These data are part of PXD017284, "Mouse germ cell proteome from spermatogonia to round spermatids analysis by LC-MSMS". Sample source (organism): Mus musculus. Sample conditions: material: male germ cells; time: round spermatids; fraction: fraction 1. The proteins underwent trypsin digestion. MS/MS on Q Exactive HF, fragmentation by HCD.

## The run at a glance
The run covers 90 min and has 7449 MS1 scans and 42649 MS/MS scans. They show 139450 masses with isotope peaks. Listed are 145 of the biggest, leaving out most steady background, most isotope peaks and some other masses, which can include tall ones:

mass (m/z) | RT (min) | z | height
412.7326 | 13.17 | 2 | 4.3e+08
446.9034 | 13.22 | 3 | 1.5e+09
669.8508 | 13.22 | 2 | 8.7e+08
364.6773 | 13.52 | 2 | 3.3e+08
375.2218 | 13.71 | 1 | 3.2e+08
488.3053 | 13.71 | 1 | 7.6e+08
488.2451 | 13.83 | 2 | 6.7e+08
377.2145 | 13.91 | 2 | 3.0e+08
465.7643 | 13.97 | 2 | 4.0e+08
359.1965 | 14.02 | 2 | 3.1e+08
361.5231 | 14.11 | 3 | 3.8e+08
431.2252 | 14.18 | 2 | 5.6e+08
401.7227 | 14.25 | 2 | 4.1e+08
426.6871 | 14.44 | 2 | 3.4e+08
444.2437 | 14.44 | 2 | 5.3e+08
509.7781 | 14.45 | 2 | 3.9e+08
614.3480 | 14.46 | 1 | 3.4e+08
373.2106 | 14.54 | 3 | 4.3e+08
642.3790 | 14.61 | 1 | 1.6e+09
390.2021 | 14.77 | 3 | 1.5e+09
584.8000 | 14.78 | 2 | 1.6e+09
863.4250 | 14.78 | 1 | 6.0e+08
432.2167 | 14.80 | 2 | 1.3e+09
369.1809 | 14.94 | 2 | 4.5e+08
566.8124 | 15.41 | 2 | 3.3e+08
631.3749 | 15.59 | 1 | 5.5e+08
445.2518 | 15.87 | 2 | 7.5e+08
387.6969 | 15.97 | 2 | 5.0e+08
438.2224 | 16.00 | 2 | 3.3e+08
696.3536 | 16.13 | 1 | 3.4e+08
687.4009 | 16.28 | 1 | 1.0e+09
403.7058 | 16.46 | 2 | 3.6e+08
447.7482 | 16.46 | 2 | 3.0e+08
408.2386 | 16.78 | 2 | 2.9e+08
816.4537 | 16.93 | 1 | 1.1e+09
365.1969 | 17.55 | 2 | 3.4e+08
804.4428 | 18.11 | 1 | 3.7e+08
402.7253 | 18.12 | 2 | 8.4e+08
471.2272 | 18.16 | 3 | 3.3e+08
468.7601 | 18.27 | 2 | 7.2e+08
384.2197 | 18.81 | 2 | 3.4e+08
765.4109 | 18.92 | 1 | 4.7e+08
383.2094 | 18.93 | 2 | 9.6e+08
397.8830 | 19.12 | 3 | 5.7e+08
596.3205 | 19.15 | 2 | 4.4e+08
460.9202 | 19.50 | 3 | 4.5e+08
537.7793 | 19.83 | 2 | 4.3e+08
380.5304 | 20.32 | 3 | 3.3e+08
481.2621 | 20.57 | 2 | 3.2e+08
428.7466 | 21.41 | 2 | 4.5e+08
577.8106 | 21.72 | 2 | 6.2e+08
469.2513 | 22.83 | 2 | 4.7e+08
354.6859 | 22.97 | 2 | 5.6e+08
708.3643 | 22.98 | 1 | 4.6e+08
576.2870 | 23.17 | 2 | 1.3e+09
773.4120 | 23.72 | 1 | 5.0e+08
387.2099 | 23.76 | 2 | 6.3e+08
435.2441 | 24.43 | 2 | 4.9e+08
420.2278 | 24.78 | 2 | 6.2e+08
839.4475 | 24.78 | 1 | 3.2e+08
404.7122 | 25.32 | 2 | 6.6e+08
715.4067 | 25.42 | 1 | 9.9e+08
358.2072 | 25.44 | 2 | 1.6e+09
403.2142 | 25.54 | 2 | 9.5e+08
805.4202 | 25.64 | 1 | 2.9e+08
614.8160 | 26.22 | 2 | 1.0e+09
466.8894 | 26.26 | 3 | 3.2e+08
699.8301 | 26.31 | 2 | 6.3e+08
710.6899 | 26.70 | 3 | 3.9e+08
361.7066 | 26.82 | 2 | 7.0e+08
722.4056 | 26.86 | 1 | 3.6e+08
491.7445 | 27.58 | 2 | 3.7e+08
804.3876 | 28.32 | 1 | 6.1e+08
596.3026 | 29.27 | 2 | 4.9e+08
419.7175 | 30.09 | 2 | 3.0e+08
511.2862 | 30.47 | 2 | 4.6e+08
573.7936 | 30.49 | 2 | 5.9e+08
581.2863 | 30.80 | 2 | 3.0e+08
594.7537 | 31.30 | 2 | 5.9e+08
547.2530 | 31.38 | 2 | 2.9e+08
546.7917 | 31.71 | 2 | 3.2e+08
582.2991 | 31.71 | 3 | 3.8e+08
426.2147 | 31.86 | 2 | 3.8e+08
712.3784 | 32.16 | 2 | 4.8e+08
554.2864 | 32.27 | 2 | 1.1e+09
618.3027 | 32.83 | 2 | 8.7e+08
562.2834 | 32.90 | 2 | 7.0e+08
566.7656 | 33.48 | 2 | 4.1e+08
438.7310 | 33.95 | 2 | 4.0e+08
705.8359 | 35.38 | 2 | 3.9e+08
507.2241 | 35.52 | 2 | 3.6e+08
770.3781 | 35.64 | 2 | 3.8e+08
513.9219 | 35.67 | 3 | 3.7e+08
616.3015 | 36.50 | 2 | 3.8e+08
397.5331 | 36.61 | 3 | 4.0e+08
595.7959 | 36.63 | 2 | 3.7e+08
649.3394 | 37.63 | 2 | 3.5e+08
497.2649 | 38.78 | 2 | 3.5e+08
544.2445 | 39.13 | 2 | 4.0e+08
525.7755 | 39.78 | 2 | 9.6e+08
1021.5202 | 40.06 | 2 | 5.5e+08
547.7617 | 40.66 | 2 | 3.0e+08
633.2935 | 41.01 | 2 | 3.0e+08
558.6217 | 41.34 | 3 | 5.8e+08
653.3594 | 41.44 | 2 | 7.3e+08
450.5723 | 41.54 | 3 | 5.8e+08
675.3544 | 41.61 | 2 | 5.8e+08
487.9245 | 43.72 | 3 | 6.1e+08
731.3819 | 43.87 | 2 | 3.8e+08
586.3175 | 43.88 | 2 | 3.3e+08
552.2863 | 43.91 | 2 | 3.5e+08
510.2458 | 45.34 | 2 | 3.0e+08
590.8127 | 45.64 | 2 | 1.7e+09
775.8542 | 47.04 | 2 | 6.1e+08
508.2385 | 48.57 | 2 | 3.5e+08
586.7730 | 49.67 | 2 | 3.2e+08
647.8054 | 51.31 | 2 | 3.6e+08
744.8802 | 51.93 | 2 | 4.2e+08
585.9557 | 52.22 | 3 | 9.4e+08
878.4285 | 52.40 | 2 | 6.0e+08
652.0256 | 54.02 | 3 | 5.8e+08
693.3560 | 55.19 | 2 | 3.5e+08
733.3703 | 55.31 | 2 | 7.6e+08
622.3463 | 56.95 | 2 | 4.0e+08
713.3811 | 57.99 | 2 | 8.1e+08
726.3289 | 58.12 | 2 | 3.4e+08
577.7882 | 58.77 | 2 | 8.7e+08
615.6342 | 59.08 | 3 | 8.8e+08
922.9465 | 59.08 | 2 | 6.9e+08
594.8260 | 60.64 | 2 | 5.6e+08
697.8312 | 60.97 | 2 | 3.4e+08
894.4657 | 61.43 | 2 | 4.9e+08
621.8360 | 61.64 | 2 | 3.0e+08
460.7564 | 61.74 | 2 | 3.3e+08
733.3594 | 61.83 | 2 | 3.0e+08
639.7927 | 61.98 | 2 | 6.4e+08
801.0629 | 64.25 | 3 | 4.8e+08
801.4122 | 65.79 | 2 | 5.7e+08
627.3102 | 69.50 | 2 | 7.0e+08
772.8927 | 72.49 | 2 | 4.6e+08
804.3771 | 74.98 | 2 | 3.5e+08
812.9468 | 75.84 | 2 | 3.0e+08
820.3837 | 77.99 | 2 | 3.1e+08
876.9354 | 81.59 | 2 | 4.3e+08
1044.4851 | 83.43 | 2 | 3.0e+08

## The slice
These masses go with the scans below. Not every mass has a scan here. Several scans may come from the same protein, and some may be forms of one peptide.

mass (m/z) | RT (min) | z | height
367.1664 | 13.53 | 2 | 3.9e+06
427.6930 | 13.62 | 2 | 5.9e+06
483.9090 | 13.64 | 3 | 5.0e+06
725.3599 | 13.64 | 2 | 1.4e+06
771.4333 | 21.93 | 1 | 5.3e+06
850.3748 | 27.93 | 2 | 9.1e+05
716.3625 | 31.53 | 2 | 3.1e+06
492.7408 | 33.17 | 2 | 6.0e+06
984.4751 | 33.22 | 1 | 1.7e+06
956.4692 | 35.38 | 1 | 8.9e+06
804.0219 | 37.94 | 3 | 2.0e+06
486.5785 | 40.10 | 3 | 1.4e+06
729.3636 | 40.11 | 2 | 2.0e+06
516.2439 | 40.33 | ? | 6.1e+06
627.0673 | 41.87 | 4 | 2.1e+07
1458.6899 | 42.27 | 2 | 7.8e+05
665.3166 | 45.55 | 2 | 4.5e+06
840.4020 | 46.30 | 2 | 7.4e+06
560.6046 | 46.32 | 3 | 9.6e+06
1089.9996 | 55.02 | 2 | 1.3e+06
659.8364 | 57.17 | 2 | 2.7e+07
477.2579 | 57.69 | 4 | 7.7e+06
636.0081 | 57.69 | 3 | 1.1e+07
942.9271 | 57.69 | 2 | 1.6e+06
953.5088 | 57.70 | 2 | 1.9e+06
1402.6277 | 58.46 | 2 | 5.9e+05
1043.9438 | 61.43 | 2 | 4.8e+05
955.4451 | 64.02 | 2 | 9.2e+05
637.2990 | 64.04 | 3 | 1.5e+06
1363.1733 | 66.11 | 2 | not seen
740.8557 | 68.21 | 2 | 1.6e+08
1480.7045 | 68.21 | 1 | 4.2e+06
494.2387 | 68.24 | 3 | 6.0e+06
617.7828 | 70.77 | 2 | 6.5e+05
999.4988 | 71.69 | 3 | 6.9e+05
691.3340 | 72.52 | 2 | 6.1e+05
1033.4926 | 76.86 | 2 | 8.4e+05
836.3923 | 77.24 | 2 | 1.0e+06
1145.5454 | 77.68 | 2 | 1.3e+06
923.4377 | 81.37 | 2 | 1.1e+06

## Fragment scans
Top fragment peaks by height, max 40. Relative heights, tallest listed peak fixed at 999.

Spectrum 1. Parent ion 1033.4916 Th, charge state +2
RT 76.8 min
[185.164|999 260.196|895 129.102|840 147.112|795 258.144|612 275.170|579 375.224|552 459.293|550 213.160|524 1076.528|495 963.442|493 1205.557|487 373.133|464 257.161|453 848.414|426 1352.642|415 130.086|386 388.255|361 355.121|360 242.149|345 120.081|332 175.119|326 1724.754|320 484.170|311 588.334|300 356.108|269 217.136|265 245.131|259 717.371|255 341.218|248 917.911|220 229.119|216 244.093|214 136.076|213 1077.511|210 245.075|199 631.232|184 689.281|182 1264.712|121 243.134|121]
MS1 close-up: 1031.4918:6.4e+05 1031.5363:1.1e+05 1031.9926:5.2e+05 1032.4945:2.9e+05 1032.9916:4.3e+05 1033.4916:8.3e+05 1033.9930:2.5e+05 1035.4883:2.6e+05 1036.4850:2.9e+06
Leading candidate: VLQN[+0.9840]EQFELDMEEAIQK picked at isotope +1
Estimated confidence: leaning, 80%
Other candidates: VLQNEQ[+0.9840]FELDMEEAIQK picked at isotope +1 (doubtful, 10%)
Protein: Meiosis-specific nuclear structural protein 1 (Mns1, Q61884)
Interpreted peaks for the leading candidate: 120.081 is F immonium, 129.102 is y1-H2O, 130.086 is y1-NH3, 147.112 is y1, 185.164 is a2, 213.160 is b2, 229.119 is int. LD, 242.149 is int. LQ, 243.134 is int. EL, 244.093 is int. QN[+0.9840], 245.075 is int. N[+0.9840]E, 257.161 is y2-H2O, 258.144 is y2-NH3, 275.170 is y2, 341.218 is b3, 355.121 is int. QN[+0.9840]E-H2O, 373.133 is int. QN[+0.9840]E, 388.255 is y3, 459.293 is y4, 588.334 is y5, 717.371 is y6, 848.414 is y7, 917.911 is y15-H2O++, 963.442 is y8, 1076.528 is y9, 1205.557 is y10, 1352.642 is y11, 1724.754 is y14

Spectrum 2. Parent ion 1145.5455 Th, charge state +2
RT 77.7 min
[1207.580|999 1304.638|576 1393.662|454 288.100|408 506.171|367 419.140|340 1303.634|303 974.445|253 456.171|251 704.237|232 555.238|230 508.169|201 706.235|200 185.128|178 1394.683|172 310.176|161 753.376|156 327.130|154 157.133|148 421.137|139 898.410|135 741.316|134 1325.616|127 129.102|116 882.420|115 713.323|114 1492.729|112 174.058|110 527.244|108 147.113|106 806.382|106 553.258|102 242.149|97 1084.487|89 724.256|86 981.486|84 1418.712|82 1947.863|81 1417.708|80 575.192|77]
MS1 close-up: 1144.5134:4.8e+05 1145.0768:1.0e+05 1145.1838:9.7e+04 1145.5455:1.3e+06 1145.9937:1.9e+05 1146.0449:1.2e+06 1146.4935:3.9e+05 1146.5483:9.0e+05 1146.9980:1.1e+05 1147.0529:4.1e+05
Leading candidate: ALGTPNN[+0.9840]EVWPEVESLQDYK
Estimated confidence: tentative, 50%
Other candidates: ALGTPN[+0.9840]NEVWPEVESLQDYK (tentative, 45%)
Same sequence; the site is what is uncertain.
Protein: Cyclin-dependent kinase 1 (Cdk1, P11440)
Interpreted peaks for the leading candidate: 129.102 is y1-H2O, 147.113 is y1, 157.133 is a2, 185.128 is b2, 242.149 is b3, 310.176 is y2, 327.130 is int. PNN[+0.9840], 456.171 is int. PNN[+0.9840]E, 553.258 is y4, 555.238 is int. PNN[+0.9840]EV, 741.316 is int. PNN[+0.9840]EVW, 753.376 is y6, 882.420 is y7, 974.445 is y16++, 981.486 is y8, 1207.580 is y10, 1393.662 is y11, 1492.729 is y12

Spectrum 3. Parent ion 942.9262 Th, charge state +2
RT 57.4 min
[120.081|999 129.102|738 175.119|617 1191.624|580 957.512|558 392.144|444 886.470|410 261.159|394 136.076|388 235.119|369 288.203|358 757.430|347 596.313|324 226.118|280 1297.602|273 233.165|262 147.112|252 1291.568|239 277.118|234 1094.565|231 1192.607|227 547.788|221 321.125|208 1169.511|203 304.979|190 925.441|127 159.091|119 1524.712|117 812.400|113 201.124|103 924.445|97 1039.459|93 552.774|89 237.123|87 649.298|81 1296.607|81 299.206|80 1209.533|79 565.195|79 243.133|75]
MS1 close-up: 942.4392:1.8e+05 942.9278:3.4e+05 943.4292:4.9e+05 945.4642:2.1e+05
Leading candidate: [+42.0106]-MFEDEPHAEGAAAVAAAR
Estimated confidence: fairly confident, 90%
Protein: Retinoblastoma-like protein 1 (Rbl1, Q64701)
Interpreted peaks: 120.081 is F immonium, 175.119 is y1, 235.119 is int. PH, 277.118 is int. FE, 321.125 is b2, 392.144 is int. FED, 547.788 is y12++, 565.195 is b4, 596.313 is y13++, 757.430 is y9, 886.470 is y10, 957.512 is y11, 1094.565 is y12, 1191.624 is y13

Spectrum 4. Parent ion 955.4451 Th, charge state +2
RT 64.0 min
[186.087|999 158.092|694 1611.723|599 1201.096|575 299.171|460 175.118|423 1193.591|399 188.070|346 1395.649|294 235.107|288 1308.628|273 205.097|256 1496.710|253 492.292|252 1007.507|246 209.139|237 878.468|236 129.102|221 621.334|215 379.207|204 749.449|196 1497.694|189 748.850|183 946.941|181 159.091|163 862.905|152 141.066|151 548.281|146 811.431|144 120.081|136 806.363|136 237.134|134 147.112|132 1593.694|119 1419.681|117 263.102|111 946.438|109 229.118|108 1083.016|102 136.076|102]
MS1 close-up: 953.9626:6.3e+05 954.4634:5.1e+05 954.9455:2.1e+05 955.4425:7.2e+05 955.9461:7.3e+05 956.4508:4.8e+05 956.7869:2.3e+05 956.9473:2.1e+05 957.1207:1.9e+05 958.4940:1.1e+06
Leading candidate: NAIDTSDWEEKELGFR
Estimated confidence: confident, 99%
Protein: Adrenocortical dysplasia protein (Acd, Q5EE38)
Interpreted peaks: 120.081 is F immonium, 158.092 is a2, 159.091 is W immonium, 175.118 is y1, 186.087 is b2, 205.097 is int. GF, 229.118 is int. ID, 299.171 is b3, 379.207 is y3, 492.292 is y4, 621.334 is y5, 748.850 is y12++, 806.363 is y13++, 862.905 is y14++, 878.468 is y7, 946.438 is precursor-H2O++, 946.941 is precursor-NH3++, 1007.507 is y8, 1193.591 is y9, 1308.628 is y10, 1395.649 is y11, 1496.710 is y12, 1611.723 is y13

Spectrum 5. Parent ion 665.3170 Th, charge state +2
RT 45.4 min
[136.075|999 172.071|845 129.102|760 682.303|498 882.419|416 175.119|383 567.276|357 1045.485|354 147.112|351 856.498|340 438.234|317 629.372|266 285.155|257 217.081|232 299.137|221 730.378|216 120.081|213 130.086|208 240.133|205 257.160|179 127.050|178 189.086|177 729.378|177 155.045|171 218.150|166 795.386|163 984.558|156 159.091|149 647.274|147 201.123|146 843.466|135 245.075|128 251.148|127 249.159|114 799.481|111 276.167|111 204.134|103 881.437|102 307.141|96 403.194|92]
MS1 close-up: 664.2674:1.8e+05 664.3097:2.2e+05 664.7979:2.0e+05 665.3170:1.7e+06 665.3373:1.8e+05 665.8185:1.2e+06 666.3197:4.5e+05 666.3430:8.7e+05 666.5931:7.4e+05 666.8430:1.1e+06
Leading candidate: GNIYSLN[+0.9840]EGYAK
Estimated confidence: confident, 99%
Protein: Fructose-1,6-bisphosphatase 1 (Fbp1, Q9QXD6)
Interpreted peaks: 129.102 is y1-H2O, 130.086 is y1-NH3, 136.075 is Y immonium, 147.112 is y1, 155.045 is b2-NH3, 172.071 is b2, 201.123 is y2-NH3, 217.081 is int. N[+0.9840]E-CO, 218.150 is y2, 245.075 is int. N[+0.9840]E, 257.160 is a3, 285.155 is b3, 438.234 is y4, 567.276 is y5, 682.303 is y6, 795.386 is y7, 882.419 is y8, 1045.485 is y9

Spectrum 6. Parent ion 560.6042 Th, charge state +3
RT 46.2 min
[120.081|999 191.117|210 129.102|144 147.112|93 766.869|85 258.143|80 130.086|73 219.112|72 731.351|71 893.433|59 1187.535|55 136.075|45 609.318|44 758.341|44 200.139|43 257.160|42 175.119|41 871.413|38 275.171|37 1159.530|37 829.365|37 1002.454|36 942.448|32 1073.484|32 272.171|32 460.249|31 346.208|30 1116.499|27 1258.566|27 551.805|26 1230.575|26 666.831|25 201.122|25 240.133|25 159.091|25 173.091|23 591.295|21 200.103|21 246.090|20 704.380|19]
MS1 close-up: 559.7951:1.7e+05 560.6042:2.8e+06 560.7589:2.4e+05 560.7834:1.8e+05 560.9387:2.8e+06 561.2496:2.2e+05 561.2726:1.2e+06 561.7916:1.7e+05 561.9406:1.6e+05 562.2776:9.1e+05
Leading candidate: FAEDDRIELMNAQK
Estimated confidence: confident, 99%
Protein: Meiosis-specific nuclear structural protein 1 (Mns1, Q61884)
Interpreted peaks: 120.081 is F immonium, 129.102 is y1-H2O, 130.086 is y1-NH3, 147.112 is y1, 191.117 is a2, 200.103 is int. AQ, 219.112 is b2, 246.090 is int. MN, 257.160 is y2-H2O, 258.143 is y2-NH3, 275.171 is y2, 346.208 is y3, 460.249 is y4, 551.805 is y9++, 591.295 is y5, 609.318 is y10++, 666.831 is y11++, 704.380 is y6, 731.351 is y12++, 758.341 is b13-H2O++, 766.869 is y13++

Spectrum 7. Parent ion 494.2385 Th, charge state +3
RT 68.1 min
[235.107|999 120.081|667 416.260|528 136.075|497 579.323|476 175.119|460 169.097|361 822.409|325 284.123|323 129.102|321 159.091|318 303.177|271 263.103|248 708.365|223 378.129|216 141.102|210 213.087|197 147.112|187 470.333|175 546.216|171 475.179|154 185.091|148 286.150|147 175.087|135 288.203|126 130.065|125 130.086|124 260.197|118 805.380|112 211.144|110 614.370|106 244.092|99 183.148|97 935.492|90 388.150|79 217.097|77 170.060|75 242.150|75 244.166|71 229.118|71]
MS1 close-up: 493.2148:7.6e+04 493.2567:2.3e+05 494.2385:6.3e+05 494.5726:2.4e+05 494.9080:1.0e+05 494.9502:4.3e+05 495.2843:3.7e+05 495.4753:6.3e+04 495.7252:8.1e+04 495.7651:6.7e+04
Leading candidate: DFDPAINEYLQR
Estimated confidence: confident, 99%
Protein: Fructose-1,6-bisphosphatase 1 (Fbp1, Q9QXD6)
Interpreted peaks: 120.081 is F immonium, 136.075 is Y immonium, 141.102 is int. PA-CO, 169.097 is int. PA, 175.119 is y1, 185.091 is int. DP-CO, 213.087 is int. DP, 235.107 is a2, 242.150 is int. LQ, 244.092 is int. NE, 263.103 is b2, 284.123 is int. DPA, 286.150 is y2-NH3, 303.177 is y2, 378.129 is b3, 416.260 is y3, 475.179 is b4, 546.216 is b5, 579.323 is y4, 708.365 is y5, 805.380 is y6-NH3, 822.409 is y6, 935.492 is y7

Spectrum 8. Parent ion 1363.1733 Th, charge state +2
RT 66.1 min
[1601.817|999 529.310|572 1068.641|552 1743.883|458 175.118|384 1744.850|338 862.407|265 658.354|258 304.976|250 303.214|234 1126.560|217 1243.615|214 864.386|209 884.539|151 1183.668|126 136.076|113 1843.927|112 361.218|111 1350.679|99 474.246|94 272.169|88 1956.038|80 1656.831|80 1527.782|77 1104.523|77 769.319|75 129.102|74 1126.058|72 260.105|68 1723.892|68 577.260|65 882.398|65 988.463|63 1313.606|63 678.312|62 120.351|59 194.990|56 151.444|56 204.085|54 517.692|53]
Leading candidate: SSYATC[+57.0215]VLVSEENTN[+0.9840]AIIIEPEKR picked at isotope +1
Estimated confidence: fairly confident, 90%
Protein: Fructose-1,6-bisphosphatase 1 (Fbp1, Q9QXD6)
Interpreted peaks: 136.076 is Y immonium, 175.118 is y1, 260.105 is int. C[+57.0215]V, 303.214 is y2, 529.310 is y4, 658.354 is y5, 769.319 is b7, 864.386 is b8-H2O, 882.398 is b8, 1068.641 is y9, 1183.668 is y10, 1527.782 is y13, 1656.831 is y14, 1743.883 is y15, 1956.038 is y17

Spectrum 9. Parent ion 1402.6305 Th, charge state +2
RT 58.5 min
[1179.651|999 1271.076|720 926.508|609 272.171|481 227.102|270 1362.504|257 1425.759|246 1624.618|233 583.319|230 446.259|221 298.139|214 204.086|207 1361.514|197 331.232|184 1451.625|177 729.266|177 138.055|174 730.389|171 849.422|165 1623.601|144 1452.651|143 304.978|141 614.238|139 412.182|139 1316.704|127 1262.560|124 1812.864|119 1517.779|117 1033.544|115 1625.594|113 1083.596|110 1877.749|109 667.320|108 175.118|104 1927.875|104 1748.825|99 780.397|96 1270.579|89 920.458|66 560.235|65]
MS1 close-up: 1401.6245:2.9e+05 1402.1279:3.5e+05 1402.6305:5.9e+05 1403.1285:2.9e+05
Leading candidate: FDPEANSDDAC[+57.0215]TYHPGVPVFHDALK picked at isotope +2
Estimated confidence: fairly confident, 90%
Protein: Cysteine and histidine-rich domain-containing protein 1 (Chordc1, Q9D1P4)
Interpreted peaks: 298.139 is int. PEA, 331.232 is y3, 412.182 is int. PEAN, 446.259 is y4, 560.235 is b5, 583.319 is y5, 614.238 is int. PEANSD, 667.320 is int. PVFHDA, 730.389 is y6, 926.508 is y8, 1179.651 is y11, 1270.579 is y23++, 1271.076 is y23++ M+1, 1316.704 is y12, 1623.601 is b14, 1624.618 is b14 M+1

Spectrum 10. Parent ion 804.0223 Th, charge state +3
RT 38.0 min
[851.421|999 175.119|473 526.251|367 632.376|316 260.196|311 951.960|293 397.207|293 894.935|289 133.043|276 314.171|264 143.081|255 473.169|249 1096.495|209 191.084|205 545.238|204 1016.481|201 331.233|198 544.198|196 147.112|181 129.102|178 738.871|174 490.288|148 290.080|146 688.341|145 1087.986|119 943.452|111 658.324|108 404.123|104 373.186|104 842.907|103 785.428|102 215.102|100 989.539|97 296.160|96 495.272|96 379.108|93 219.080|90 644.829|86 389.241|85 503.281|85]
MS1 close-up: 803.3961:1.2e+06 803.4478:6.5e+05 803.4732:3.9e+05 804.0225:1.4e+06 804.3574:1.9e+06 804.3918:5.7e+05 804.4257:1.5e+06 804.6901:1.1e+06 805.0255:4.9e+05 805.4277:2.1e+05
Leading candidate: SMC[+57.0215]ENSPQTSSPDLSSEELRR
Estimated confidence: confident, 99%
Protein: Ataxin-3 (Atxn3, Q9CVD2)
Interpreted peaks: 133.043 is C(cam) immonium, 175.119 is y1, 191.084 is a2, 219.080 is b2, 290.080 is int. C[+57.0215]E, 379.108 is b3, 404.123 is int. C[+57.0215]EN, 495.272 is y8++, 644.829 is y11++, 688.341 is y12++, 738.871 is y13++, 842.907 is y15-NH3++, 851.421 is y15++, 894.935 is y16++, 943.452 is y17-NH3++, 951.960 is y17++, 989.539 is y8, 1016.481 is y18++, 1087.986 is y19-NH3++, 1096.495 is y19++

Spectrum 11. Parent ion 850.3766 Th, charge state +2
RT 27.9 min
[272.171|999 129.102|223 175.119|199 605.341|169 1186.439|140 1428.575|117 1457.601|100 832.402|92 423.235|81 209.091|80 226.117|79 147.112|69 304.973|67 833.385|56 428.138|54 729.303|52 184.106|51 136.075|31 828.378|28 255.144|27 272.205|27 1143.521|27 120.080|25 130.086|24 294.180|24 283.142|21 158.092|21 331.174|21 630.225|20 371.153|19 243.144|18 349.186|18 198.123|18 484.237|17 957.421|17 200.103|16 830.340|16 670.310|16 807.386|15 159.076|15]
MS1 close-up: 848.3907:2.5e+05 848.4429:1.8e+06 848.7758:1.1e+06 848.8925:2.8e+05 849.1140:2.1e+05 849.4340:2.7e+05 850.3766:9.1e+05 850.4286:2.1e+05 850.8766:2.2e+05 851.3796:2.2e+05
Leading candidate: NKPGC[+57.0215]WESAGPEDPR
Estimated confidence: confident, 99%
Protein: piRNA biogenesis protein EXD1 (Exd1, Q8CDF7)
Interpreted peaks: 158.092 is y1-NH3, 159.076 is int. SA, 175.119 is y1, 226.117 is b2-NH3, 243.144 is b2, 255.144 is y2-NH3, 272.171 is y2, 630.225 is int. PGC[+57.0215]WE, 670.310 is y6, 729.303 is y13++, 828.378 is y8, 957.421 is y9, 1428.575 is b13, 1457.601 is y13

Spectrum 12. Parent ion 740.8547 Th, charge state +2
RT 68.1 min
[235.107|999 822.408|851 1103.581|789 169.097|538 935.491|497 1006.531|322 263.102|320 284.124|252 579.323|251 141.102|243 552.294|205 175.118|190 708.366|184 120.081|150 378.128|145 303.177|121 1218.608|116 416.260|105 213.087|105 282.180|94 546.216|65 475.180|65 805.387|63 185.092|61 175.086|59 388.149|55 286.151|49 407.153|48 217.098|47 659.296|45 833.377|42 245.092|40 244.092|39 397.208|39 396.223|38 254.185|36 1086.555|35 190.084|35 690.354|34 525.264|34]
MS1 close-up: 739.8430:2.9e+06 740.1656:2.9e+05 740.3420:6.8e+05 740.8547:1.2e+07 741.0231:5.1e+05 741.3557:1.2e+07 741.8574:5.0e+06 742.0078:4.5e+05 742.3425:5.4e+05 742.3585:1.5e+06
The same neutral mass as scan 7, at another charge and at about the same time. The peaks in common include scan 7's b5, y1, y2, y3, y4, y5, y6 and y7.
Leading candidate: DFDPAINEYLQR
Estimated confidence: confident, 99%
Protein: Fructose-1,6-bisphosphatase 1 (Fbp1, Q9QXD6)
Interpreted peaks: 120.081 is F immonium, 141.102 is int. PA-CO, 169.097 is int. PA, 175.118 is y1, 185.092 is int. DP-CO, 213.087 is int. DP, 235.107 is a2, 244.092 is int. NE, 245.092 is b2-H2O, 263.102 is b2, 282.180 is int. PAI, 284.124 is int. DPA, 286.151 is y2-NH3, 303.177 is y2, 378.128 is b3, 396.223 is int. PAIN, 397.208 is int. DPAI, 407.153 is int. NEY, 416.260 is y3, 475.180 is b4, 525.264 is int. PAINE, 546.216 is b5, 552.294 is y9++, 579.323 is y4, 659.296 is b6, 690.354 is y5-H2O, 708.366 is y5, 805.387 is y6-NH3, 822.408 is y6, 935.491 is y7, 1006.531 is y8, 1086.555 is y9-NH3, 1103.581 is y9, 1218.608 is y10

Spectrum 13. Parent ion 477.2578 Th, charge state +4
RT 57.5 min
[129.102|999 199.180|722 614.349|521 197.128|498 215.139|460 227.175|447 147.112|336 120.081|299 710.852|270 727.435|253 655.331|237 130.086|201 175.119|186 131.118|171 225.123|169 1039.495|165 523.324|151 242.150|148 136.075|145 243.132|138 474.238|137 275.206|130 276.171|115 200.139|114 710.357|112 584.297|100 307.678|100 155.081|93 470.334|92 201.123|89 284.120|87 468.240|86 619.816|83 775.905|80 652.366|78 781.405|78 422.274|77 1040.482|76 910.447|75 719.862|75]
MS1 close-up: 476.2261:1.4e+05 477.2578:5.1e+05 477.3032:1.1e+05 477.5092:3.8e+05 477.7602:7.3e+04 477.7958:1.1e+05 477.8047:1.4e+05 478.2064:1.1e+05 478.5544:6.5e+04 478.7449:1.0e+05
Leading candidate: ELILQAAKEEEETFKK
Estimated confidence: confident, 99%
Protein: Meiosis-specific nuclear structural protein 1 (Mns1, Q61884)
Interpreted peaks: 120.081 is F immonium, 129.102 is y1-H2O, 130.086 is y1-NH3, 147.112 is y1, 215.139 is a2, 225.123 is b2-H2O, 243.132 is b2, 275.206 is y2, 422.274 is y3, 523.324 is y4, 584.297 is y9++, 619.816 is y10++, 652.366 is y5, 655.331 is y11++, 710.357 is y12-H2O++, 710.852 is y12-NH3++, 775.905 is y13++, 781.405 is y6, 910.447 is y7, 1039.495 is y8

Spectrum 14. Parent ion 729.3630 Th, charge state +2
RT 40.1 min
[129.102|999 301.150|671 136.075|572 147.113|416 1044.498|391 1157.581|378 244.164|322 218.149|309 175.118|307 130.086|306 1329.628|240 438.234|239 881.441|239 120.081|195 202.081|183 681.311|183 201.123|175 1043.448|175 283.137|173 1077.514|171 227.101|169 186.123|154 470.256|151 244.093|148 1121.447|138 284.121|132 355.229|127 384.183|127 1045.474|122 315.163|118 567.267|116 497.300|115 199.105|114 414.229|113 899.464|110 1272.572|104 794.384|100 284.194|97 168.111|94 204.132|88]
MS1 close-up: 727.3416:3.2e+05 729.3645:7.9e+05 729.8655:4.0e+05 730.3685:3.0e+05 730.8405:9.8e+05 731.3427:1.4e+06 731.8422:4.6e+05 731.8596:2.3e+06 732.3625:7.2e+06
Compared with scan 5, the neutral mass is about 128.09 Da heavier. The peaks in common include that scan's y1, y2 and y4.
Leading candidate: KGN[+0.9840]IYSLNEGYAK
Estimated confidence: confident, 99%
Protein: Fructose-1,6-bisphosphatase 1 (Fbp1, Q9QXD6)
Interpreted peaks: 129.102 is y1-H2O, 130.086 is y1-NH3, 136.075 is Y immonium, 147.113 is y1, 168.111 is b2-H2O, 186.123 is b2, 201.123 is y2-NH3, 218.149 is y2, 244.093 is int. NE, 283.137 is b3-H2O, 284.121 is b3-NH3, 301.150 is b3, 315.163 is int. SLN, 414.229 is b4, 438.234 is y4, 681.311 is y6, 881.441 is y8, 1044.498 is y9, 1077.514 is b10, 1157.581 is y10, 1329.628 is y12

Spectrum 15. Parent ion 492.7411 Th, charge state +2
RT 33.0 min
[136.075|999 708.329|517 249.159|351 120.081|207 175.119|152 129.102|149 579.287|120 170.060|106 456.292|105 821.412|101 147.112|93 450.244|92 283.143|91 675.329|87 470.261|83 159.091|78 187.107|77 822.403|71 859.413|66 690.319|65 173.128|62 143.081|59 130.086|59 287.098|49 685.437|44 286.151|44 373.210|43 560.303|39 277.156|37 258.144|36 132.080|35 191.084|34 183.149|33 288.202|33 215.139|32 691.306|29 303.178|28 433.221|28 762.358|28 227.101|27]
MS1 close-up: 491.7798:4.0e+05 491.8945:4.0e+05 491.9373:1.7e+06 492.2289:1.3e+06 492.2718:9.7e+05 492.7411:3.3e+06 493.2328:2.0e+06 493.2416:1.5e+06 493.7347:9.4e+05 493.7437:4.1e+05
Leading candidate: YIEEFQR
Estimated confidence: confident, 99%
Protein: Meiosis-specific nuclear structural protein 1 (Mns1, Q61884)
Interpreted peaks: 120.081 is F immonium, 136.075 is Y immonium, 175.119 is y1, 249.159 is a2, 277.156 is b2, 286.151 is y2-NH3, 303.178 is y2, 433.221 is y3-NH3, 450.244 is y3, 579.287 is y4, 690.319 is y5-H2O, 691.306 is y5-NH3, 708.329 is y5, 821.412 is y6

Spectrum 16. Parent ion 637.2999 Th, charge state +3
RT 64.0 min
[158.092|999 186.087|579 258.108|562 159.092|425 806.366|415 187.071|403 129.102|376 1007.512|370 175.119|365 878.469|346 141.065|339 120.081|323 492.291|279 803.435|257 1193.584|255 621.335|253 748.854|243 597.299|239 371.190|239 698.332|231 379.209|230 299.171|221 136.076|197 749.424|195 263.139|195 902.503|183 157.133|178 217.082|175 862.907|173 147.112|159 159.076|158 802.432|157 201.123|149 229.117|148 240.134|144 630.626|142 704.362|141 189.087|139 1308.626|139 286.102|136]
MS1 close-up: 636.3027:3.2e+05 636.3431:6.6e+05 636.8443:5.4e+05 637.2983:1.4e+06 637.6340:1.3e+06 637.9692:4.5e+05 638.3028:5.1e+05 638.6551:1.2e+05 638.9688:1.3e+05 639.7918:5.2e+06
The same neutral mass as scan 4, in a different charge state and at about the same time. Shared peaks include scan 4's y5, y7, y8, y9, y10, y12++, y13++ and y14++.
Leading candidate: NAIDTSDWEEKELGFR
Estimated confidence: confident, 99%
Protein: Adrenocortical dysplasia protein (Acd, Q5EE38)
Interpreted peaks: 120.081 is F immonium, 158.092 is a2, 159.092 is W immonium, 175.119 is y1, 186.087 is b2, 189.087 is int. TS, 201.123 is int. ID-CO, 217.082 is int. DT, 229.117 is int. ID, 299.171 is b3, 379.209 is y3, 492.291 is y4, 597.299 is y9++, 621.335 is y5, 698.332 is y11++, 748.854 is y12++, 749.424 is y6, 806.366 is y13++, 862.907 is y14++, 878.469 is y7, 1007.512 is y8, 1193.584 is y9, 1308.626 is y10

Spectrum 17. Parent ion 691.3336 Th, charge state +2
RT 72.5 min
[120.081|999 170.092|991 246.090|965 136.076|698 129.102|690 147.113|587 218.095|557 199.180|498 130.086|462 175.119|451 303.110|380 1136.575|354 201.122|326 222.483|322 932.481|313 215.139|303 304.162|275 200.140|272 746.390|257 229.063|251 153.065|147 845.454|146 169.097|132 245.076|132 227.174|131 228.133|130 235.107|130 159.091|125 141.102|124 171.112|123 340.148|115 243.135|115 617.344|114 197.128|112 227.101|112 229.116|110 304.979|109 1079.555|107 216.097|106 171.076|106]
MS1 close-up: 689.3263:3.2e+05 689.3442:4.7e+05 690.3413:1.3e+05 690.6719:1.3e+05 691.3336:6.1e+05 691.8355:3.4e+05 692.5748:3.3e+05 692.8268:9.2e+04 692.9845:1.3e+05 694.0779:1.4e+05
Leading candidate: NMGFSVEDELLK
Estimated confidence: confident, 99%
Protein: Spatacsin (Spg11, Q3UHA3)
Interpreted peaks: 120.081 is F immonium, 129.102 is y1-H2O, 130.086 is y1-NH3, 147.113 is y1, 199.180 is int. LL-CO, 201.122 is int. VE-CO, 215.139 is int. EL-CO, 218.095 is a2, 227.174 is int. LL, 229.063 is b2-NH3, 229.116 is int. VE, 235.107 is int. FS, 243.135 is int. EL, 245.076 is int. ED, 246.090 is b2, 303.110 is b3, 617.344 is y5, 746.390 is y6, 845.454 is y7, 932.481 is y8, 1079.555 is y9, 1136.575 is y10

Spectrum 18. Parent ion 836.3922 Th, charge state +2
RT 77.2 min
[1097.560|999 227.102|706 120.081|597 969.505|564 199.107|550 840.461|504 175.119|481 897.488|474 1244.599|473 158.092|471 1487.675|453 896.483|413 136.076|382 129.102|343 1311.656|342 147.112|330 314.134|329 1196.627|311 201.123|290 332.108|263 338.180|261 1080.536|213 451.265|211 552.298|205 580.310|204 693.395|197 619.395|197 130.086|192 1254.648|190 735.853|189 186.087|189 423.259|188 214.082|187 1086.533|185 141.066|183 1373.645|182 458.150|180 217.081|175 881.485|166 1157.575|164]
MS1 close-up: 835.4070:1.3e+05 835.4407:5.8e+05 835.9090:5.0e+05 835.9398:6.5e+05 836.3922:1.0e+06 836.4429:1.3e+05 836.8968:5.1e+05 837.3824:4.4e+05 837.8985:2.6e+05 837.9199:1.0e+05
Leading candidate: GSSEDVQEFLEIYR
Estimated confidence: confident, 99%
Protein: Fructose-1,6-bisphosphatase 1 (Fbp1, Q9QXD6)
Interpreted peaks: 120.081 is F immonium, 136.076 is Y immonium, 158.092 is y1-NH3, 175.119 is y1, 214.082 is b3-H2O, 217.081 is int. SE, 332.108 is int. SED, 338.180 is y2, 451.265 is y3, 458.150 is b5-H2O, 580.310 is y4, 693.395 is y5, 840.461 is y6, 969.505 is y7, 1080.536 is y8-NH3, 1097.560 is y8, 1196.627 is y9, 1311.656 is y10

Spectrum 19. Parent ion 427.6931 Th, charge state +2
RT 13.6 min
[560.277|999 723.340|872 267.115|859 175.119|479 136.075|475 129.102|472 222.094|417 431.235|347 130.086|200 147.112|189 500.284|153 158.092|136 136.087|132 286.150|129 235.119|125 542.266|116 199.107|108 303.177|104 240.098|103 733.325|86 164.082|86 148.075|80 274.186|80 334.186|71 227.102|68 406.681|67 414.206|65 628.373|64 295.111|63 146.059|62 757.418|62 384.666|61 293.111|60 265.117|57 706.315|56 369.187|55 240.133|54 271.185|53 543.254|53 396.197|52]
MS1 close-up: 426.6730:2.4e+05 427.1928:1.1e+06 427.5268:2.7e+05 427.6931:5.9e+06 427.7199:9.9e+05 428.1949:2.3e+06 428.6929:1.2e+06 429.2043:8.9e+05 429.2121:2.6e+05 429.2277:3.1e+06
Leading candidate: FM[+15.9949]QAEGR
Estimated confidence: leaning, 65%
Other candidates: FM[+15.9949]QEAGR (doubtful, 5%)
The peaks leave doubt about the order of one residue pair.
Protein: Tumor necrosis factor receptor type 1-associated DEATH domain protein (Tradd, Q3U0V2), if the peptide is right
Interpreted peaks for the leading candidate: 158.092 is y1-NH3, 175.119 is y1, 267.115 is a2, 295.111 is b2, 414.206 is y4-H2O, 542.266 is y5-H2O, 543.254 is y5-NH3, 560.277 is y5

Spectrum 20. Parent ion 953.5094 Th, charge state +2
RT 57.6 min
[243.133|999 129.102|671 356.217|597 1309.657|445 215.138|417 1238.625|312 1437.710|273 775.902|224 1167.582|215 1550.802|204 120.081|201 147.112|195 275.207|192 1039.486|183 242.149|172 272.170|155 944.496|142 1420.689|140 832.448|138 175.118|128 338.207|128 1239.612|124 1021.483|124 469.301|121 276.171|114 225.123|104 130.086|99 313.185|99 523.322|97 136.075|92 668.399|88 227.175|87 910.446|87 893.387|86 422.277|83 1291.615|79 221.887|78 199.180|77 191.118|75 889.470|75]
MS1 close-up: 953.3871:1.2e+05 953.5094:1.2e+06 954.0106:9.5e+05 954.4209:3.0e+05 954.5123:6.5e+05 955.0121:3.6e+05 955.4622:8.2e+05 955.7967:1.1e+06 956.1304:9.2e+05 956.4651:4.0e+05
Same neutral mass as scan 13, in a different charge state and at about the same time. Shared peaks include scan 13's b2, y1, y2, y3, y4, y7, y8 and y13++.
Leading candidate: ELILQAAKEEEETFKK
Estimated confidence: confident, 99%
Protein: Meiosis-specific nuclear structural protein 1 (Mns1, Q61884)
Interpreted peaks: 120.081 is F immonium, 129.102 is y1-H2O, 130.086 is y1-NH3, 147.112 is y1, 199.180 is int. LI-CO, 215.138 is a2, 225.123 is b2-H2O, 227.175 is int. LI, 242.149 is int. LQ, 243.133 is b2, 275.207 is y2, 276.171 is int. FK, 313.185 is int. LQA, 338.207 is b3-H2O, 356.217 is b3, 422.277 is y3, 469.301 is b4, 523.322 is y4, 668.399 is b6, 775.902 is y13++, 832.448 is y14++, 910.446 is y7, 944.496 is precursor-H2O++, 1021.483 is y8-H2O, 1039.486 is y8, 1167.582 is y9, 1238.625 is y10, 1309.657 is y11, 1420.689 is y12-NH3, 1437.710 is y12, 1550.802 is y13

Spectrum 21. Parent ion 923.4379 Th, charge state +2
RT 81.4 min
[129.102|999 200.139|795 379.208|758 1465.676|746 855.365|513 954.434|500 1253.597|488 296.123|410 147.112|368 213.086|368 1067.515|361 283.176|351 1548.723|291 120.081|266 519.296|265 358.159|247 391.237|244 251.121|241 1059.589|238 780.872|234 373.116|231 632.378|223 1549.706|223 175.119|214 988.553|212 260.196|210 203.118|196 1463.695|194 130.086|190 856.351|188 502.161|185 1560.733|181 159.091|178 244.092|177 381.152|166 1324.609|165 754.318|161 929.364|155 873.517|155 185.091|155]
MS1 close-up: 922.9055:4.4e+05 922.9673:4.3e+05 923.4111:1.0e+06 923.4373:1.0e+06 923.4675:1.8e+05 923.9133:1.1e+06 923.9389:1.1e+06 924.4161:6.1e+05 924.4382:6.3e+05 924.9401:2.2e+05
Leading candidate: GDLPDC[+57.0215]EADQLLQMIK
Estimated confidence: confident, 99%
Protein: Ataxin-3 (Atxn3, Q9CVD2)
Interpreted peaks: 129.102 is y1-H2O, 130.086 is y1-NH3, 147.112 is y1, 260.196 is y2, 373.116 is int. PDC[+57.0215], 391.237 is y3, 502.161 is int. PDC[+57.0215]E, 519.296 is y4, 632.378 is y5, 780.872 is y13++, 873.517 is y7, 988.553 is y8, 1059.589 is y9, 1463.695 is y12, 1560.733 is y13

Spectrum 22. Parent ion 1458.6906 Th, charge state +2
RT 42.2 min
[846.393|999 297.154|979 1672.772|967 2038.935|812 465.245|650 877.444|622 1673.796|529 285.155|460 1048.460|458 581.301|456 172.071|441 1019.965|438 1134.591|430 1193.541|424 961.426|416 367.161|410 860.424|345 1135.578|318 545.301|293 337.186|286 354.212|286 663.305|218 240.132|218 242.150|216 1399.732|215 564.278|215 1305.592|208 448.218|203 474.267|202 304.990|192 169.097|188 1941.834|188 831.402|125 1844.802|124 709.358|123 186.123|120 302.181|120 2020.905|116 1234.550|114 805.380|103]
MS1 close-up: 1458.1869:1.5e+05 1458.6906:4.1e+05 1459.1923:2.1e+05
Leading candidate: GNLQPAPAQPPGDPAAQASVSN[+0.9840]GEDAGGGVGK picked at isotope +1
Estimated confidence: fairly confident, 90%
Protein: Ubiquitin domain-containing protein UBFD1 (Ubfd1, Q78JW9)
Interpreted peaks: 169.097 is int. PA, 172.071 is b2, 186.123 is y2-H2O, 240.132 is int. APA, 242.150 is int. LQ, 285.155 is b3, 297.154 is int. QPA, 337.186 is int. PAPA, 367.161 is int. PPGD, 465.245 is int. PAPAQ, 474.267 is y6, 545.301 is y7, 564.278 is b6-NH3, 581.301 is b6, 846.393 is y10, 860.424 is b9-NH3, 877.444 is b9, 961.426 is y11, 1019.965 is y23++, 1048.460 is y12, 1234.550 is y14, 1305.592 is y15, 1672.772 is y19, 1844.802 is y21, 2020.905 is y23-H2O, 2038.935 is y23

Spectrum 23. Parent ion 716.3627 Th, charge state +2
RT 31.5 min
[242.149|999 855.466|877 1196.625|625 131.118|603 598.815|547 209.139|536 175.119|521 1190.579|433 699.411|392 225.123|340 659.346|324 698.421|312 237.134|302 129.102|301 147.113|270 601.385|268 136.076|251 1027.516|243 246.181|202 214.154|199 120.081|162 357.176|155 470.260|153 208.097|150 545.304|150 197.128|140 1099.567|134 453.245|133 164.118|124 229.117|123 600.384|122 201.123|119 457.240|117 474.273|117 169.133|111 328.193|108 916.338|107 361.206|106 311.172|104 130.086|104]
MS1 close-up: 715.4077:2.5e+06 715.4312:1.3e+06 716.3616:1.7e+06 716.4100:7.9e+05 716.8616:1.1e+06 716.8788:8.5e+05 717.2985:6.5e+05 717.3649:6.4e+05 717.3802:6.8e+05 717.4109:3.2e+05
Leading candidate: LQYGDPVNAQQAK
Estimated confidence: confident, 99%
Protein: Polypyrimidine tract-binding protein 2 (Ptbp2, Q91Z31)
Interpreted peaks: 129.102 is y1-H2O, 130.086 is y1-NH3, 136.076 is Y immonium, 147.113 is y1, 169.133 is int. PV-CO, 197.128 is int. PV, 201.123 is y2-NH3, 214.154 is a2, 225.123 is b2-NH3, 242.149 is b2, 311.172 is int. PVN, 457.240 is y4-NH3, 545.304 is y5, 659.346 is y6, 855.466 is y8, 1027.516 is y10, 1190.579 is y11

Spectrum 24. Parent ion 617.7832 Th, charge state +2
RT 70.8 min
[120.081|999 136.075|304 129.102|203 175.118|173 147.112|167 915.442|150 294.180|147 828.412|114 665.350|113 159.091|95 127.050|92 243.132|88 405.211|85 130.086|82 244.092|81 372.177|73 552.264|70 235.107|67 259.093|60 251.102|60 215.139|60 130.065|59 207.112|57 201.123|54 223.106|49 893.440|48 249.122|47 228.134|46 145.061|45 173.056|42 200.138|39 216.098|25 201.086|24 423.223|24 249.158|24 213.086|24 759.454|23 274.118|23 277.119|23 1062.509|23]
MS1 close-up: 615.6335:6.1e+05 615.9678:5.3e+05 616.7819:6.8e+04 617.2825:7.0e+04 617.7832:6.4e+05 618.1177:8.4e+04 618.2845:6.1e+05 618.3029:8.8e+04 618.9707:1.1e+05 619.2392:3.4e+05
Leading candidate: GDFSYLEEFK
Estimated confidence: confident, 99%
Protein: Spatacsin (Spg11, Q3UHA3)
Interpreted peaks: 120.081 is F immonium, 129.102 is y1-H2O, 130.086 is y1-NH3, 136.075 is Y immonium, 145.061 is a2, 147.112 is y1, 173.056 is b2, 207.112 is int. FS-CO, 215.139 is int. LE-CO, 223.106 is int. SY-CO, 235.107 is int. FS, 243.132 is int. LE, 249.122 is int. EF-CO, 251.102 is int. SY, 259.093 is int. EE, 277.119 is int. EF, 294.180 is y2, 372.177 is int. LEE, 405.211 is y3-H2O, 423.223 is y3, 552.264 is y4, 665.350 is y5, 828.412 is y6, 915.442 is y7, 1062.509 is y8

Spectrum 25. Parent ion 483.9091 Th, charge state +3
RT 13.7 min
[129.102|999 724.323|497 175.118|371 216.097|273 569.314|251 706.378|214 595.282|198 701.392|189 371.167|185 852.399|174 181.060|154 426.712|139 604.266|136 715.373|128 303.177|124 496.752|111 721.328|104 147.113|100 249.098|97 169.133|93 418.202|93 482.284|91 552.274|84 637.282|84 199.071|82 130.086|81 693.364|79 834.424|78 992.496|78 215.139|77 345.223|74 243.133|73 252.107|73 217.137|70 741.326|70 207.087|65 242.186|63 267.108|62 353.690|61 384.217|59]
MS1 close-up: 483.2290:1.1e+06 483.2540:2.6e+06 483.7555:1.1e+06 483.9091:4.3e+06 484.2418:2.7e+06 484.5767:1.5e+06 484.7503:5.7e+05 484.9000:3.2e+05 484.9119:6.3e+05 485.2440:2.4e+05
Leading candidate: SQLESAQHSHAVR
Estimated confidence: confident, 99%
Protein: Cilium assembly protein DZIP1 (Dzip1, Q8BMD2)
Interpreted peaks: 175.118 is y1, 199.071 is b2-NH3, 216.097 is b2, 345.223 is y3, 353.690 is y6++, 482.284 is y4, 496.752 is y9++, 552.274 is y10-H2O++, 569.314 is y5, 706.378 is y6, 834.424 is y7, 992.496 is y9

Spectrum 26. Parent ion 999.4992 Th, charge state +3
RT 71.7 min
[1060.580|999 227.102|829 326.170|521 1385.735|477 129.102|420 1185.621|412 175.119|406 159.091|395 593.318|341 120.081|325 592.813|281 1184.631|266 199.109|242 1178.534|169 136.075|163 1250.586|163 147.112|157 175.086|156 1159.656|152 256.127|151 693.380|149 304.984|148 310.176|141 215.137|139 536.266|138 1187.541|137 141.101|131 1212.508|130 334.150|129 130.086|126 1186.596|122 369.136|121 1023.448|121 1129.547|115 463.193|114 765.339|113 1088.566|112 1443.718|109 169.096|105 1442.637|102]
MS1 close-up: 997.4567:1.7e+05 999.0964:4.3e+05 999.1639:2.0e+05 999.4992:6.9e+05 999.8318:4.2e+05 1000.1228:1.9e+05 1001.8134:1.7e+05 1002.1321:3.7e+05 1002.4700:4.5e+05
Leading candidate: VKNEDVNVC[+57.0215]EPASPAPEVPTSSLLSDLK picked at isotope +1
Estimated confidence: tentative, 60%
Protein: piRNA biogenesis protein EXD1 (Exd1, Q8CDF7), if the peptide is right
Interpreted peaks: 129.102 is y1-H2O, 130.086 is y1-NH3, 147.112 is y1, 256.127 is int. PAS, 326.170 is int. PEV, 693.380 is y13++, 1060.580 is y10, 1159.656 is y11, 1187.541 is b10, 1385.735 is y13, 1442.637 is b13

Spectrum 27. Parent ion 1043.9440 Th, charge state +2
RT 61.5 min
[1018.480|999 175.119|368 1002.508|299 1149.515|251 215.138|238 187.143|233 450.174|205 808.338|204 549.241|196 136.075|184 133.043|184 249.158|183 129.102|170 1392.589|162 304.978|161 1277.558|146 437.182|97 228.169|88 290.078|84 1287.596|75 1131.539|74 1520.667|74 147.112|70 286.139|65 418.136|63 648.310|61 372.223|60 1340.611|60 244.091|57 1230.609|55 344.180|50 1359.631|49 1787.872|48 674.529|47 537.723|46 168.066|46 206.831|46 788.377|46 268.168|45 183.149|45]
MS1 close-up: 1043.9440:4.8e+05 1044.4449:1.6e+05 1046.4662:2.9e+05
Leading candidate: no reliable match
Some peaks fit a peptide that may have been co-isolated: LYC[+57.0215]EQDQMPIC[+57.0215]VVC[+57.0215]DR (2+, m/z 1043.44): 175.119 is y1, 437.182 is b3, 450.174 is y3, 549.241 is y4, 648.310 is y5, 1018.480 is y8, 1149.515 is y9, 1520.667 is y12

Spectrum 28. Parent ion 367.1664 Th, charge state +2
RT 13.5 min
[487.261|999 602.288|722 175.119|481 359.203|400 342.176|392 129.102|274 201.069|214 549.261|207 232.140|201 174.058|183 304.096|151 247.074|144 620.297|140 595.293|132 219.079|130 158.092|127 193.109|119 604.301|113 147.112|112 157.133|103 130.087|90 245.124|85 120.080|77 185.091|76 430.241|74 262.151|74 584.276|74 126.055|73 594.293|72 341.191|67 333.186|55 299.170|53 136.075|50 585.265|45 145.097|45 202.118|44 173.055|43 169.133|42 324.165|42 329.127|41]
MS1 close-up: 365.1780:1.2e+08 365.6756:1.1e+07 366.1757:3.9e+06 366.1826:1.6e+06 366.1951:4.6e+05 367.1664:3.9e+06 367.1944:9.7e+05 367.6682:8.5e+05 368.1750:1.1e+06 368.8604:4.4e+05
Leading candidate: MDGAPSR
Estimated confidence: confident, 99%
Protein: Polypyrimidine tract-binding protein 2 (Ptbp2, Q91Z31)
Interpreted peaks: 158.092 is y1-NH3, 173.055 is int. DG, 175.119 is y1, 185.091 is int. PS, 219.079 is a2, 245.124 is y2-NH3, 247.074 is b2, 262.151 is y2, 304.096 is b3, 341.191 is y3-H2O, 342.176 is y3-NH3, 359.203 is y3, 430.241 is y4, 487.261 is y5, 584.276 is y6-H2O, 585.265 is y6-NH3, 602.288 is y6

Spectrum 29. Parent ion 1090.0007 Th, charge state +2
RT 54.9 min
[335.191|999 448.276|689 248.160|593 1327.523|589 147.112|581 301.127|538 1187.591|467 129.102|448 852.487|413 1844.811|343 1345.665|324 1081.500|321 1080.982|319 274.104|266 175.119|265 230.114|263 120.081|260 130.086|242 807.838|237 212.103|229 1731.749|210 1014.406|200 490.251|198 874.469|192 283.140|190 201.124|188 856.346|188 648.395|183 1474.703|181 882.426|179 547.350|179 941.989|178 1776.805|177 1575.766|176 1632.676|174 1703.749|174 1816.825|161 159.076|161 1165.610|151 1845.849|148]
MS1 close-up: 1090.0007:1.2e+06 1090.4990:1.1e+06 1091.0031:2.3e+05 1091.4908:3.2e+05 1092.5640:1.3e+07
Leading candidate: unidentified

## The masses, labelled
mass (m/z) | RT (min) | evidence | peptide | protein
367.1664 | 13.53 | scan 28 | MDGAPSR | Ptbp2
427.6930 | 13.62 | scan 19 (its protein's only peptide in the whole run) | FM[+15.9949]QAEGR (uncertain) | Tradd, if the peptide is right (rests on one peptide)
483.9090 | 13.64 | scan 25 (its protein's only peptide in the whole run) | SQLESAQHSHAVR | Dzip1 (rests on one peptide)
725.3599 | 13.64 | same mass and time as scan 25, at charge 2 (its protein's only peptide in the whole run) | SQLESAQHSHAVR | Dzip1 (rests on one peptide)
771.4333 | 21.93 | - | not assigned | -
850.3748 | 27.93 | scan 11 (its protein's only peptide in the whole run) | NKPGC[+57.0215]WESAGPEDPR | Exd1 (rests on one peptide)
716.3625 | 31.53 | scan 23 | LQYGDPVNAQQAK | Ptbp2
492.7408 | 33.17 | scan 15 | YIEEFQR | Mns1
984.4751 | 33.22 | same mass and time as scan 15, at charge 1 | YIEEFQR | Mns1
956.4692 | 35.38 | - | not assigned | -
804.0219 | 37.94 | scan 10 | SMC[+57.0215]ENSPQTSSPDLSSEELRR | Atxn3
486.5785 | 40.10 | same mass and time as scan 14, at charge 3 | KGN[+0.9840]IYSLNEGYAK | Fbp1
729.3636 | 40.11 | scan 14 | KGN[+0.9840]IYSLNEGYAK | Fbp1
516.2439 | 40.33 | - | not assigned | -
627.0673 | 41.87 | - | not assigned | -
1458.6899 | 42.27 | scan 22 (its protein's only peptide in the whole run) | GNLQPAPAQPPGDPAAQASVSN[+0.9840]GEDAGGGVGK picked at isotope +1 | Ubfd1 (rests on one peptide)
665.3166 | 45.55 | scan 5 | GNIYSLN[+0.9840]EGYAK | Fbp1
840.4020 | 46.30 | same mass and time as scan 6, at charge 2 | FAEDDRIELMNAQK | Mns1
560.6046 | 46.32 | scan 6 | FAEDDRIELMNAQK | Mns1
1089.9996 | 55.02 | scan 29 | not assigned | -
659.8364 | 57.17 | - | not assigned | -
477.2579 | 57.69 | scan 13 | ELILQAAKEEEETFKK | Mns1
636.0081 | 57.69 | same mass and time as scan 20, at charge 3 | ELILQAAKEEEETFKK | Mns1
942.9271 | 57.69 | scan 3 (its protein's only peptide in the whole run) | [+42.0106]-MFEDEPHAEGAAAVAAAR | Rbl1 (rests on one peptide)
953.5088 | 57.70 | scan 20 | ELILQAAKEEEETFKK | Mns1
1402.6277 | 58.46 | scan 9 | FDPEANSDDAC[+57.0215]TYHPGVPVFHDALK picked at isotope +2 | Chordc1
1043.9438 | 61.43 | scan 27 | not assigned | -
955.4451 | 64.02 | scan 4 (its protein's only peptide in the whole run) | NAIDTSDWEEKELGFR | Acd (rests on one peptide)
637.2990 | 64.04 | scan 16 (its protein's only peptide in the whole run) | NAIDTSDWEEKELGFR | Acd (rests on one peptide)
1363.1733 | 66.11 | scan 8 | SSYATC[+57.0215]VLVSEENTN[+0.9840]AIIIEPEKR picked at isotope +1 | Fbp1
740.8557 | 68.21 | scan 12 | DFDPAINEYLQR | Fbp1
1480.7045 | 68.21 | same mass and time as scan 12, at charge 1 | DFDPAINEYLQR | Fbp1
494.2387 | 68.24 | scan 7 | DFDPAINEYLQR | Fbp1
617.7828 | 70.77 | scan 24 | GDFSYLEEFK | Spg11
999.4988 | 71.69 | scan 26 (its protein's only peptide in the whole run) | VKNEDVNVC[+57.0215]EPASPAPEVPTSSLLSDLK picked at isotope +1 (uncertain) | Exd1, if the peptide is right (rests on one peptide)
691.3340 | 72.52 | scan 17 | NMGFSVEDELLK | Spg11
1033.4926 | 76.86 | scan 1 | VLQN[+0.9840]EQFELDMEEAIQK picked at isotope +1 (uncertain) | Mns1
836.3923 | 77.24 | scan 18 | GSSEDVQEFLEIYR | Fbp1
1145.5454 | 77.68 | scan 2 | ALGTPNN[+0.9840]EVWPEVESLQDYK (site uncertain) | Cdk1
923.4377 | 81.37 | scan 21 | GDLPDC[+57.0215]EADQLLQMIK | Atxn3

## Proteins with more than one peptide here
- Scans 1, 6, 13, 15 and 20: 4 peptides of Meiosis-specific nuclear structural protein 1 (Mns1, Q61884). These scans cover residues 59-75, 244-250, 362-377 and 383-396 of its 491 residues.
- Scans 5, 7, 8, 12, 14 and 18: 5 peptides of Fructose-1,6-bisphosphatase 1 (Fbp1, Q9QXD6). These scans cover residues 88-111, 206-230 and 320-333 of its 338 residues.
- Scans 10 and 21: 2 peptides of Ataxin-3 (Atxn3, Q9CVD2). These scans cover residues 167-182 and 263-283 of its 355 residues.
- Scans 17 and 24: 2 peptides of Spatacsin (Spg11, Q3UHA3). These scans cover residues 740-751 and 2346-2355 of its 2430 residues.
- Scans 23 and 28: 2 peptides of Polypyrimidine tract-binding protein 2 (Ptbp2, Q91Z31). These scans cover residues 53-59 and 223-235 of its 531 residues.